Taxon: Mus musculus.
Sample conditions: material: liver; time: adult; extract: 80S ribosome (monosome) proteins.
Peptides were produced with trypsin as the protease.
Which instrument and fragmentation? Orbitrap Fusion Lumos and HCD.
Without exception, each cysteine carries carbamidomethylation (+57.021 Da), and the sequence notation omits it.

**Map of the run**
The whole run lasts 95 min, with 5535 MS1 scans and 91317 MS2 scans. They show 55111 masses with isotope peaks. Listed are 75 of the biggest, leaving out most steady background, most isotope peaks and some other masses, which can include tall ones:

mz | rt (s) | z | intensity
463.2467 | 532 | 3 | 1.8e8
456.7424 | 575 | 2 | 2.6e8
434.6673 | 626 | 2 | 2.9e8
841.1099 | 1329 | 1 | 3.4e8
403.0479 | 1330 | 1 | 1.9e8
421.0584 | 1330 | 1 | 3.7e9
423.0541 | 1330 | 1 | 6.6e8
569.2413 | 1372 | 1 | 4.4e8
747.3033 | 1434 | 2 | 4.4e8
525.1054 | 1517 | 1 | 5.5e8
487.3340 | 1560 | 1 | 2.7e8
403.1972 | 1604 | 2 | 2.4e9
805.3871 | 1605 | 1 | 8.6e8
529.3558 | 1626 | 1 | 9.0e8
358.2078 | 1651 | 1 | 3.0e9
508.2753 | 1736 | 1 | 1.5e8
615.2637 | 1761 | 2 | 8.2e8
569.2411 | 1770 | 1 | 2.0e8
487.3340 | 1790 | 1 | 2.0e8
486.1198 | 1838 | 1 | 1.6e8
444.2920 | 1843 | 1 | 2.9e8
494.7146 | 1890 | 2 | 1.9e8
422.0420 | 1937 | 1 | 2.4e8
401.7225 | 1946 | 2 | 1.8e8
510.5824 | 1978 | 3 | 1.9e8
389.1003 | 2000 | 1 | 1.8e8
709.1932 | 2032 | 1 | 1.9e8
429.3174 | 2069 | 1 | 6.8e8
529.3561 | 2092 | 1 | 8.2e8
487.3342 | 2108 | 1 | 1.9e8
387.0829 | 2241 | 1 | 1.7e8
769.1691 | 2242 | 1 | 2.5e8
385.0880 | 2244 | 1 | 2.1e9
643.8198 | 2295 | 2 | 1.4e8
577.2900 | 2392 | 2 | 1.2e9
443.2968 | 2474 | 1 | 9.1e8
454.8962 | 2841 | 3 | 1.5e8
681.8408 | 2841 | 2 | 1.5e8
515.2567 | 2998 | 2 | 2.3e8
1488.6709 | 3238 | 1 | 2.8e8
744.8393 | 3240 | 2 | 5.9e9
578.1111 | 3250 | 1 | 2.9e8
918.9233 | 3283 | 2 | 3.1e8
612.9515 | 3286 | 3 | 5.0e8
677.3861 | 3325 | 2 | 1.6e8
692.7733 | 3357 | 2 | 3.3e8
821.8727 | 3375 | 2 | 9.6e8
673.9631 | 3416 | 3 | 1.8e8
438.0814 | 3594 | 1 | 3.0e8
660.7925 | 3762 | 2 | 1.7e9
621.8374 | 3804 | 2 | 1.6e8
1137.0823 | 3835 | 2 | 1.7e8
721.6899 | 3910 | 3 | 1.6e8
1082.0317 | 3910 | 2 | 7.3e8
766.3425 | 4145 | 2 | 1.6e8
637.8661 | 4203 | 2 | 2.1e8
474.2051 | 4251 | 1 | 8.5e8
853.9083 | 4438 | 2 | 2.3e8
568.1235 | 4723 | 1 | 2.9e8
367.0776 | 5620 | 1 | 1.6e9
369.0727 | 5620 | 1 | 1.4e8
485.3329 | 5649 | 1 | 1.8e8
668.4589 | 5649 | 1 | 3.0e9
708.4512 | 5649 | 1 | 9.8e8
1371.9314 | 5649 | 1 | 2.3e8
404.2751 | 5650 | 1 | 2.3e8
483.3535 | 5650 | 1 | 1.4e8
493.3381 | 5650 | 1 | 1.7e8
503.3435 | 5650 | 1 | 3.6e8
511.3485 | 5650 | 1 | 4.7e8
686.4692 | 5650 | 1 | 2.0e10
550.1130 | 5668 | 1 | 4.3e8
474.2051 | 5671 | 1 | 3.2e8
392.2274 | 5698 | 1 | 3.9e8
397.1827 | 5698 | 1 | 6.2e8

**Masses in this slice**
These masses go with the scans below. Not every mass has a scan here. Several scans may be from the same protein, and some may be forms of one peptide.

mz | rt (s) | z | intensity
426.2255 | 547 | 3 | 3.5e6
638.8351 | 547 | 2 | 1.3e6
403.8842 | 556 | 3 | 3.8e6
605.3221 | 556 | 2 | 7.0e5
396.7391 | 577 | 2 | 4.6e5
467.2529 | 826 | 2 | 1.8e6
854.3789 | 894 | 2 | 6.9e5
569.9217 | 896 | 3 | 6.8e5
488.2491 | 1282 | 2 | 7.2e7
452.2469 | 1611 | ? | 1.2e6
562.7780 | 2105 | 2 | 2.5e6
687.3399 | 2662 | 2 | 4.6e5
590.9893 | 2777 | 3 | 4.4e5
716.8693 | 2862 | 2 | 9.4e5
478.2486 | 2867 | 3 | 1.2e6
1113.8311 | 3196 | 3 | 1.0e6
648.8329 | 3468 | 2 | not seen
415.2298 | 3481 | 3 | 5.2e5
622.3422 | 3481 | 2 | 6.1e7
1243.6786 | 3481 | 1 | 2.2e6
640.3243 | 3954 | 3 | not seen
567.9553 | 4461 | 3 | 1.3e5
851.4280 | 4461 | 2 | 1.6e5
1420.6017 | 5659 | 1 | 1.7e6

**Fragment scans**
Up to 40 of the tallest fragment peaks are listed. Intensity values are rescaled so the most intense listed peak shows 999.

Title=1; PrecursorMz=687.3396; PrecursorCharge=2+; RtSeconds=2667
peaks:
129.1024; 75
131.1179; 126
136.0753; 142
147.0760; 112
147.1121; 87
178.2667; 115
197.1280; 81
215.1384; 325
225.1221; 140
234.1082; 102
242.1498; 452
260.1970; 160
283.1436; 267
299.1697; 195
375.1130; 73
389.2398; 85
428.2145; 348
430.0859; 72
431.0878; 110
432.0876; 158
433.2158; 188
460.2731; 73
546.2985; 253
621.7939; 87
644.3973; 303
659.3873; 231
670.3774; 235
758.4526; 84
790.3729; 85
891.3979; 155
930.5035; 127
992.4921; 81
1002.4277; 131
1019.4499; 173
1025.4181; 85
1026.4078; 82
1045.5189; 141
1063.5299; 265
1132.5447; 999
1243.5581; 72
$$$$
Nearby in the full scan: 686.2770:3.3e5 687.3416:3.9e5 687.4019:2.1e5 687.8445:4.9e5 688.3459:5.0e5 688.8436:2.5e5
Rank 1: IQLQDEEELEK - 98%
Identified fragments: 147.1121: y1, 389.2398: y3, 891.3979: y7, 1019.4499: y8, 1132.5447: y9, 242.1498: b2, 129.1024: y1-H2O, 1002.4277: y8-NH3, 1243.5581: y10-NH3, 621.7939: y10-H2O++, 225.1221: b2-NH3
Likely interfering peptide: EISDGDVIISGNR, 2+, precursor 687.84. Ions: 433.2158: y4, 546.2985: y5, 659.3873: y6, 758.4526: y7, 930.5035: y9

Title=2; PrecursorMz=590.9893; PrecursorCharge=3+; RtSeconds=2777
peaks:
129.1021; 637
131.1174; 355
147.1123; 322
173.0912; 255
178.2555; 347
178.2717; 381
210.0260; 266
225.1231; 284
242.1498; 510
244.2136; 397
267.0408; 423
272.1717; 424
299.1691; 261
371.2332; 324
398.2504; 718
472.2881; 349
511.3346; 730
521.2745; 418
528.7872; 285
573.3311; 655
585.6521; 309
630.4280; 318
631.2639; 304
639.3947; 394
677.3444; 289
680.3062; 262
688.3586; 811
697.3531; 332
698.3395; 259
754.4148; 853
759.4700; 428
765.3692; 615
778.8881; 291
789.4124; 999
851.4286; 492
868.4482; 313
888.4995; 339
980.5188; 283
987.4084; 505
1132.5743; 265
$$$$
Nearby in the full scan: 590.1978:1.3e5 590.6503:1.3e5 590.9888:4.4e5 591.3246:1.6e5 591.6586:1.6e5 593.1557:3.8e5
Rank 1: RIQLQDEEELEKLK - 99%
Identified fragments: 147.1123: y1, 630.4280: y5, 759.4700: y6, 888.4995: y7, 1132.5743: y9, 398.2504: b3, 511.3346: b4, 639.3947: b5, 754.4148: b6, 129.1021: y1-H2O, 371.2332: y6-H2O++

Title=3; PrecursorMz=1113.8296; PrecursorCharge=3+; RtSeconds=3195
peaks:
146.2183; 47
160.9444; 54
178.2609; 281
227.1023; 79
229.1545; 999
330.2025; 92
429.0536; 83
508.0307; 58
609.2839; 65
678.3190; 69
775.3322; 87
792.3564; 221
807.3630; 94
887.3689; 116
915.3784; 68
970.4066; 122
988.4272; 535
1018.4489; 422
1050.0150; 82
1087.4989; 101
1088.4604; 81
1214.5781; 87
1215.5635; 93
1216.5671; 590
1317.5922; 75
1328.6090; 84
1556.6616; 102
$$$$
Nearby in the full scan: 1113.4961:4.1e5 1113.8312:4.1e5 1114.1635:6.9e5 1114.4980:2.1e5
Rank 1: KFTDEGNPEPVNNNGYSCVPSDEKNSETPL selected as M+1 - 85%
Identified fragments: 229.1545: y2, 330.2025: y3, 1216.5671: y11, 678.3190: b6, 792.3564: b7, 1018.4489: b9, 1214.5781: b11, 1328.6090: b12, 807.3630: b15++, 775.3322: b7-NH3, 227.1023: PE internal

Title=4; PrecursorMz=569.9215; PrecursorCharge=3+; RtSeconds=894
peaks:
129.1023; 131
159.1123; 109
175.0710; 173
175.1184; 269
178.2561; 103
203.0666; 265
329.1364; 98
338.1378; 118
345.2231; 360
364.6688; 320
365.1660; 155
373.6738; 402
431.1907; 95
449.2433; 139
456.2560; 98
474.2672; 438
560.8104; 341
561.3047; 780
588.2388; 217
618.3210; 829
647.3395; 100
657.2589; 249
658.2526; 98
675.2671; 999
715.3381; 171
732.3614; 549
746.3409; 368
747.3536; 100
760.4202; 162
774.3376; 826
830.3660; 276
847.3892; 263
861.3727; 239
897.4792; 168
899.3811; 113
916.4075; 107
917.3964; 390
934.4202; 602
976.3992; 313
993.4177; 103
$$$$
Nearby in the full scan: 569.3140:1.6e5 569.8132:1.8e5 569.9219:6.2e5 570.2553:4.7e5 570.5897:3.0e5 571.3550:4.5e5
Rank 1: DSGRGDSVSDNGSEAVR - 99%
Identified fragments: 175.1184: y1, 345.2231: y3, 474.2672: y4, 561.3047: y5, 618.3210: y6, 732.3614: y7, 847.3892: y8, 934.4202: y9, 203.0666: b2, 588.2388: b6, 675.2671: b7, 338.1378: b7++, 774.3376: b8, 861.3727: b9, 431.1907: b9++, 976.3992: b10, 456.2560: y4-H2O, 715.3381: y7-NH3, 830.3660: y8-NH3, 916.4075: y9-H2O, 917.3964: y9-NH3, 657.2589: b7-H2O, 658.2526: b7-NH3, 329.1364: b7-H2O++, 175.0710: a2, 746.3409: a8

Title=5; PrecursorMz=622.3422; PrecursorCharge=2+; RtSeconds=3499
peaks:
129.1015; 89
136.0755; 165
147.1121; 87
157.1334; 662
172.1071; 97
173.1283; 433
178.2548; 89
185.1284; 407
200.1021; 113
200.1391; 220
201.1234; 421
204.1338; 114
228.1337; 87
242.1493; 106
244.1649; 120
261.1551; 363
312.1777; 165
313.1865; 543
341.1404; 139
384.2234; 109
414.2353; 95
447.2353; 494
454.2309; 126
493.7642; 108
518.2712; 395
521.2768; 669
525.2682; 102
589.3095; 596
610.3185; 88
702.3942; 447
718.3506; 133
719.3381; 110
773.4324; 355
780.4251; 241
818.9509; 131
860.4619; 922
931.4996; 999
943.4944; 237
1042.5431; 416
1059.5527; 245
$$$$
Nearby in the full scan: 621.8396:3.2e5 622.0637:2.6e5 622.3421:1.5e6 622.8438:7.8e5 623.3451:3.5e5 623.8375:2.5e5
Rank 1: ALQASALAAWGGK - 99%
Identified fragments: 147.1121: y1, 204.1338: y2, 261.1551: y3, 447.2353: y4, 518.2712: y5, 589.3095: y6, 702.3942: y7, 773.4324: y8, 860.4619: y9, 931.4996: y10, 1059.5527: y11, 185.1284: b2, 313.1865: b3, 384.2234: b4, 129.1015: y1-H2O, 521.2768: y11-H2O++, 454.2309: b5-NH3, 525.2682: b6-NH3, 780.4251: b9-NH3, 157.1334: a2, 172.1071: QA-CO internal, 200.1021: QA internal, 242.1493: LQ internal

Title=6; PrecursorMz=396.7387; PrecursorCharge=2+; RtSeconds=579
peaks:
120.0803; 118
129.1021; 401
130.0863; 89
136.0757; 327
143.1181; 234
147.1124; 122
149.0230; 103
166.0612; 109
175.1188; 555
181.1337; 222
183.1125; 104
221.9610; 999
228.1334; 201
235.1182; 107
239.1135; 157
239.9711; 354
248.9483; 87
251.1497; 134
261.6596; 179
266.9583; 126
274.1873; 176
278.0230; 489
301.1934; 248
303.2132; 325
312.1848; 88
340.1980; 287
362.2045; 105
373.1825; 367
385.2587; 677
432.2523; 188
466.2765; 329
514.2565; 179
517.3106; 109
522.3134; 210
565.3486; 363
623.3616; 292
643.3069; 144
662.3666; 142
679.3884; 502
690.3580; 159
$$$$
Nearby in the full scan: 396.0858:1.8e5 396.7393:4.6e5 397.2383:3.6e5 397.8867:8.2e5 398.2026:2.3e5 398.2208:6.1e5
Rank 1: IGGYKVR - 85%
Identified fragments: 175.1188: y1, 274.1873: y2, 565.3486: y4, 679.3884: y6, 340.1980: y6++, 228.1334: b3, 385.2587: y3-NH3, 662.3666: y6-NH3, 373.1825: b4-H2O, 143.1181: a2, 136.0757: immonium Y

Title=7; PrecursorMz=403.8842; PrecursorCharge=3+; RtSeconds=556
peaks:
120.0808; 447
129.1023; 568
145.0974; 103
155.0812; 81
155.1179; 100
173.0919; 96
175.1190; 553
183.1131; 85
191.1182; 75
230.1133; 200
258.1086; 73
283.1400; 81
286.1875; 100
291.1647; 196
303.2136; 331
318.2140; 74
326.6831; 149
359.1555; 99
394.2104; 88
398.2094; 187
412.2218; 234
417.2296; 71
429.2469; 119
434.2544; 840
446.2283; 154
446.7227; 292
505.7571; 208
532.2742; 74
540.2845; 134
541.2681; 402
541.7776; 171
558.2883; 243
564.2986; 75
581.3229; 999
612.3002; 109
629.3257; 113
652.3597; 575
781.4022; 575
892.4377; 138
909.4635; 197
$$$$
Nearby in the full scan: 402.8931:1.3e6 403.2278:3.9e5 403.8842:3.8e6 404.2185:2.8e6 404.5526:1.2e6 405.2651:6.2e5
Rank 1: KATQEAFMKR - 99%
Identified fragments: 175.1190: y1, 303.2136: y2, 434.2544: y3, 581.3229: y4, 291.1647: y4++, 652.3597: y5, 326.6831: y5++, 781.4022: y6, 909.4635: y7, 505.7571: y8++, 429.2469: b4, 558.2883: b5, 629.3257: b6, 286.1875: y2-NH3, 417.2296: y3-NH3, 564.2986: y4-NH3, 892.4377: y7-NH3, 446.2283: y7-H2O++, 446.7227: y7-NH3++, 532.2742: y9-H2O++, 183.1131: b2-NH3, 412.2218: b4-NH3, 612.3002: b6-NH3, 398.2094: parent-NH3+++, 145.0974: AT-CO internal, 155.0812: AT-H2O internal, 173.0919: AT internal, 230.1133: TQ internal, 258.1086: QE internal, 359.1555: TQE internal, 120.0808: immonium F

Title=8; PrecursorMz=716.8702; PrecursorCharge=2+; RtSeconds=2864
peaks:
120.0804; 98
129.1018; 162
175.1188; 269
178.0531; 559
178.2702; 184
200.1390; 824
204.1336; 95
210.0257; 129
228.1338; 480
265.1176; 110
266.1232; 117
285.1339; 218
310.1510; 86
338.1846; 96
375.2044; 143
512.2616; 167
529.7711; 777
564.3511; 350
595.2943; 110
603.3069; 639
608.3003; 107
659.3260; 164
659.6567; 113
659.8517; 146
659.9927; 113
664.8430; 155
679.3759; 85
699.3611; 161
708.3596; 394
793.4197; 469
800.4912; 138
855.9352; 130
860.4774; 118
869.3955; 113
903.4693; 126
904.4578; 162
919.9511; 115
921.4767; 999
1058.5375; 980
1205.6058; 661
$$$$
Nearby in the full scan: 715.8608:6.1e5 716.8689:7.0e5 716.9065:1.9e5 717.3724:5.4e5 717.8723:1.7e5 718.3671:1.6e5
Rank 1: NIFHQNDIIYR - 99%
Identified fragments: 175.1188: y1, 338.1846: y2, 564.3511: y4, 679.3759: y5, 793.4197: y6, 921.4767: y7, 1058.5375: y8, 529.7711: y8++, 1205.6058: y9, 603.3069: y9++, 659.8517: y10++, 228.1338: b2, 375.2044: b3, 512.2616: b4, 869.3955: b7, 903.4693: y7-H2O, 904.4578: y7-NH3, 200.1390: a2, 708.3596: parent-NH3++, 266.1232: HQ internal, 285.1339: FH internal, 120.0804: immonium F

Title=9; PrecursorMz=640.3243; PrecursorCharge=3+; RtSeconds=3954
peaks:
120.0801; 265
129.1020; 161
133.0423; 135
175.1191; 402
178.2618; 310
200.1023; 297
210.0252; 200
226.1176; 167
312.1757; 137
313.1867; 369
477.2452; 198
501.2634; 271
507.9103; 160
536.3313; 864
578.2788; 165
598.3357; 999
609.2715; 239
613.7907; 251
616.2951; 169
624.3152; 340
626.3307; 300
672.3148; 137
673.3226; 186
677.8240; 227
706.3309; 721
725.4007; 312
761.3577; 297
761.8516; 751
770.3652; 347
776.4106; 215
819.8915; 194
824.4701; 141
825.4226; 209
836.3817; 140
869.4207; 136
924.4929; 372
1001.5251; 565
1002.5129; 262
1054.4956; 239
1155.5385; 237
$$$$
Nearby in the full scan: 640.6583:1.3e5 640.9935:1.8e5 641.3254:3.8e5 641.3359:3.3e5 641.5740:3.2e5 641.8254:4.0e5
Rank 1: IKNFPSACPQWLWGSK - 60%
Identified fragments: 477.2452: y4, 776.4106: y6, 1001.5251: y8, 501.2634: y8++, 129.1020: y1-H2O, 120.0801: immonium F, 133.0423: immonium C(cam)
Likely interfering peptide: AGAPPGLFNVVQGGAATGQFLCHHR, 4+, precursor 641.32. Ions: 175.1191: y1, 200.1023: b3, 312.1757: y2, 609.2715: y4, 825.4226: b9, 869.4207: y6, 924.4929: b10, 1054.4956: y8

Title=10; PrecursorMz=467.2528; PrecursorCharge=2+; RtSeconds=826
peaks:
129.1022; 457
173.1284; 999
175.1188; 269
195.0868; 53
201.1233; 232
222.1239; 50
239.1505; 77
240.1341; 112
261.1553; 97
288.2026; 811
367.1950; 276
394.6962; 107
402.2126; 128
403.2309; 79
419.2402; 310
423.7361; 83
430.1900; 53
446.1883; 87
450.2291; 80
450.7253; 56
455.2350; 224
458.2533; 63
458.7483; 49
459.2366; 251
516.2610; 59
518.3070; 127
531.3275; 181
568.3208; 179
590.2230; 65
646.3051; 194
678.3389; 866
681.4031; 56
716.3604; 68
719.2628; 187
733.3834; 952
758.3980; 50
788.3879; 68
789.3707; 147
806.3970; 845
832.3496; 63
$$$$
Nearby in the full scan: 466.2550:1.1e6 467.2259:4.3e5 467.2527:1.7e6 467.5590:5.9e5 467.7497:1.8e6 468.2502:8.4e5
Rank 1: SLSDKDLR - 99%
Identified fragments: 175.1188: y1, 288.2026: y2, 403.2309: y3, 531.3275: y4, 733.3834: y6, 367.1950: y6++, 423.7361: y7++, 201.1233: b2, 646.3051: b6, 716.3604: y6-NH3, 173.1284: a2, 446.1883: SDKD internal
Likely interfering peptide: KGDECELLGHNK, 3+, precursor 467.23. Ions: 261.1553: y2, 430.1900: b4, 455.2350: y4, 568.3208: y5, 590.2230: b5, 681.4031: y6, 719.2628: b6, 832.3496: b7

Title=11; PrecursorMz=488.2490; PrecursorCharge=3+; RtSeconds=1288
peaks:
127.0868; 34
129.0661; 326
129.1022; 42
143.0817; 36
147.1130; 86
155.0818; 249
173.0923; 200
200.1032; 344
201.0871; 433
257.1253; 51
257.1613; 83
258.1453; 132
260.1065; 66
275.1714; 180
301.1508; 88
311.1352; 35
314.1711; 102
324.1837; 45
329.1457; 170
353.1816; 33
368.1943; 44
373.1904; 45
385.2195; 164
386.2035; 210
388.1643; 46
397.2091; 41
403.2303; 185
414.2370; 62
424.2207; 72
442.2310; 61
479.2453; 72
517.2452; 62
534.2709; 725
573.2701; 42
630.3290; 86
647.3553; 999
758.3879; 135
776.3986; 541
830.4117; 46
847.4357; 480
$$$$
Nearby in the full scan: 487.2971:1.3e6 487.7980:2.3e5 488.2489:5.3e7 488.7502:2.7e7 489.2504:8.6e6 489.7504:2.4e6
Rank 1: no confident match
Several fragments fit a peptide of similar m/z: GAAELMQQK, 2+, precursor 488.25. Ions: 129.0661: b2, 147.1130: y1, 200.1032: b3, 275.1714: y2, 329.1457: b4, 403.2303: y3, 442.2310: b5, 534.2709: y4, 573.2701: b6, 647.3553: y5, 776.3986: y6, 847.4357: y7

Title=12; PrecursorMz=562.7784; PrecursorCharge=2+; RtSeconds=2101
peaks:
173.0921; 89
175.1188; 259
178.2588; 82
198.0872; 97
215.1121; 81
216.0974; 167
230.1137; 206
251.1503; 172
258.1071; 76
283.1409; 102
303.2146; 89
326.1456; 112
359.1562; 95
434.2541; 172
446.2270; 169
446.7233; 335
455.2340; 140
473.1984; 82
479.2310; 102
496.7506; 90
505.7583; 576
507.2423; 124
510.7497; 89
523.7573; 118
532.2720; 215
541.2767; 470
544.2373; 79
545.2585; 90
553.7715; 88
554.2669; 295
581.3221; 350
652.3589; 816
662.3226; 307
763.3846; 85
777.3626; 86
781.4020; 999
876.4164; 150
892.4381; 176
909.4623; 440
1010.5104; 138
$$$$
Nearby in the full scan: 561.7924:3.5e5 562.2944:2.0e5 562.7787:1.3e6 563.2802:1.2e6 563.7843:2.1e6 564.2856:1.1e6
Compared with scan 7, this peptide measures about 85.09 Da lighter. Shared peaks include scan 7's y1, y2, y3, y4, y5, y6, y7 and y8++. Shifted by that mass: that scan's b5 to 473.1984 (b4 here), b6 to 544.2373 (b5 here).
Rank 1: [Carbamyl]-ATQEAFMKR - 90%
Identified fragments: 175.1188: y1, 303.2146: y2, 434.2541: y3, 581.3221: y4, 652.3589: y5, 781.4020: y6, 909.4623: y7, 455.2340: y7++, 1010.5104: y8, 505.7583: y8++, 216.0974: b2, 473.1984: b4, 544.2373: b5, 763.3846: y6-H2O, 892.4381: y7-NH3, 446.2270: y7-H2O++, 446.7233: y7-NH3++, 496.7506: y8-H2O++, 198.0872: b2-H2O, 326.1456: b3-H2O, 553.7715: parent-H2O++, 554.2669: parent-NH3++, 230.1137: TQ internal, 258.1071: QE internal, 359.1562: TQE internal

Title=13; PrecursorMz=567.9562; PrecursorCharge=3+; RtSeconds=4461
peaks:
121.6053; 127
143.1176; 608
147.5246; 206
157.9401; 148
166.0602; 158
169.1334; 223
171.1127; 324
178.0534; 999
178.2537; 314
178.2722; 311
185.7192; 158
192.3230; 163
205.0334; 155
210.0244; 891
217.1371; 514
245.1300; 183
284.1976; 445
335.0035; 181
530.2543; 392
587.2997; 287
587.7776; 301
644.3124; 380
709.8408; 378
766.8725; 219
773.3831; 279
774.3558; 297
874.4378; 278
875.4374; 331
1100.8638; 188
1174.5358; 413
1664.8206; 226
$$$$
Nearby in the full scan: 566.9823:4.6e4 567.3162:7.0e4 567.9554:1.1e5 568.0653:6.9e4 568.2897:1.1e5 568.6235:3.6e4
Rank 1: GLLMLDGQTWFQHR - 99%
Identified fragments: 587.2997: y4, 773.3831: y5, 874.4378: y6, 530.2543: y8++, 1174.5358: y9, 587.7776: y9++, 644.3124: y10++, 709.8408: y11++, 171.1127: b2, 284.1976: b3, 143.1176: a2, 217.1371: LM-CO internal, 245.1300: LM internal

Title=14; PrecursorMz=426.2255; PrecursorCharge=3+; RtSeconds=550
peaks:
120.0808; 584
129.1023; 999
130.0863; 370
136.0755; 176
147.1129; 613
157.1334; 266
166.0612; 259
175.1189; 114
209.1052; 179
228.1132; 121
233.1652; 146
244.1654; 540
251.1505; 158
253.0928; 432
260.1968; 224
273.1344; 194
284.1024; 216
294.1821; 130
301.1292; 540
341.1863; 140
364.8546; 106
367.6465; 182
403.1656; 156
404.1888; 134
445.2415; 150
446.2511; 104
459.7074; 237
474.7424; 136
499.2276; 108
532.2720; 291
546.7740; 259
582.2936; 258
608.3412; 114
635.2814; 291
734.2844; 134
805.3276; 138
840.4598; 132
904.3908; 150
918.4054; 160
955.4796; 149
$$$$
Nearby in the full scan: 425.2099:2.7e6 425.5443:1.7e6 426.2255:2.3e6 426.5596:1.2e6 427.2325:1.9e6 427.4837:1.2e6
Rank 1: LAHDHTDQVIK - 99%
Identified fragments: 147.1129: y1, 260.1968: y2, 244.1654: y4++, 840.4598: y7, 955.4796: y8, 546.7740: y9++, 364.8546: y9+++, 582.2936: y10++, 918.4054: b8, 459.7074: b8++, 129.1023: y1-H2O, 130.0863: y1-NH3, 157.1334: a2

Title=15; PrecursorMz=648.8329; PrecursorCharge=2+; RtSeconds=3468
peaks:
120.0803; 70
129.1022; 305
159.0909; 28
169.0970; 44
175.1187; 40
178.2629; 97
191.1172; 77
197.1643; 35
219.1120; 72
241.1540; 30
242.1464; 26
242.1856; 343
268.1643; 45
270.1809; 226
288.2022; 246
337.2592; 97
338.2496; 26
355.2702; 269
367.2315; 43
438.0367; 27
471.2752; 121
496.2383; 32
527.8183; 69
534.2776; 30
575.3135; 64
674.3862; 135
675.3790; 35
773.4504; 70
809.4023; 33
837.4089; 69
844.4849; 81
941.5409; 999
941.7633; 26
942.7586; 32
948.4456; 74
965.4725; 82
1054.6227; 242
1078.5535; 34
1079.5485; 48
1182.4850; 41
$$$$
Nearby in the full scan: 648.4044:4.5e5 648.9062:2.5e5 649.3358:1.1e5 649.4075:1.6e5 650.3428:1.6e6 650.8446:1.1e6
Rank 1: AFIQNNLDSFK - 90%
Identified fragments: 496.2383: y4, 837.4089: y7, 965.4725: y8, 1078.5535: y9, 219.1120: b2, 129.1022: y1-H2O, 948.4456: y8-NH3, 191.1172: a2, 120.0803: immonium F

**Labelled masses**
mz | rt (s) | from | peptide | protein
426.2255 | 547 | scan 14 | LAHDHTDQVIK | Cyp4a12a (or a close relative)
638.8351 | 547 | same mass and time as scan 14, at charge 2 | LAHDHTDQVIK | Cyp4a12a (or a close relative)
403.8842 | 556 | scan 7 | KATQEAFMKR | Aldob
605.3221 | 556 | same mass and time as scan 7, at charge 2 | KATQEAFMKR | Aldob
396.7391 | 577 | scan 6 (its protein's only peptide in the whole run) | IGGYKVR | Fgfr1 (or a close relative) (rests on one peptide)
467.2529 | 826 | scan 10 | SLSDKDLR | Cyp4a12a (or a close relative)
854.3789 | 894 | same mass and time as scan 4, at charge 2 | DSGRGDSVSDNGSEAVR | Pdcd4
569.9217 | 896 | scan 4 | DSGRGDSVSDNGSEAVR | Pdcd4
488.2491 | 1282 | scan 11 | unassigned | -
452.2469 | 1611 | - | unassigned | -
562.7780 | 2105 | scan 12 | [Carbamyl]-ATQEAFMKR | Aldob
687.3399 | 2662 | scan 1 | IQLQDEEELEK | Cyp4a12a
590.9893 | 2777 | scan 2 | RIQLQDEEELEKLK | Cyp4a12a
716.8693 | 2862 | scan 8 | NIFHQNDIIYR | Cyp4a12a (or a close relative)
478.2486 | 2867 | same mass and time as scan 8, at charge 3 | NIFHQNDIIYR | Cyp4a12a (or a close relative)
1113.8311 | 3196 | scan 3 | KFTDEGNPEPVNNNGYSCVPSDEKNSETPL selected as M+1 | Slco1b2
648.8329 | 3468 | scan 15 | AFIQNNLDSFK | Cyp7a1
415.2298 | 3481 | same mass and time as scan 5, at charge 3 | ALQASALAAWGGK | Aldob
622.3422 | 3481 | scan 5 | ALQASALAAWGGK | Aldob
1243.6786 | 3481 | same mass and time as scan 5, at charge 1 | ALQASALAAWGGK | Aldob
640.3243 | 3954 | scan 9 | IKNFPSACPQWLWGSK (uncertain) | Cyp4a12a (or a close relative), if the peptide is right
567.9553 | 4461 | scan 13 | GLLMLDGQTWFQHR | Cyp4a12a
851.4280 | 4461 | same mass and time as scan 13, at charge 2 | GLLMLDGQTWFQHR | Cyp4a12a
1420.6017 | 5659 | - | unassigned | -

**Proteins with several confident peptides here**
- Scans 1, 2, 8, 10, 13 and 14: 6 peptides of Cytochrome P450 4A12A (Cyp4a12a, Q91WL5). These scans cover residues 128-141, 232-242, 256-266, 269-282 and 303-310 of its 508 residues. 3 of the peptides could also come from a close relative. Scan 9 may belong here too.
- Scans 5, 7 and 12: 3 peptides of Fructose-bisphosphate aldolase B (Aldob, Q91Y97). These scans cover residues 305-317 and 322-331 of its 364 residues.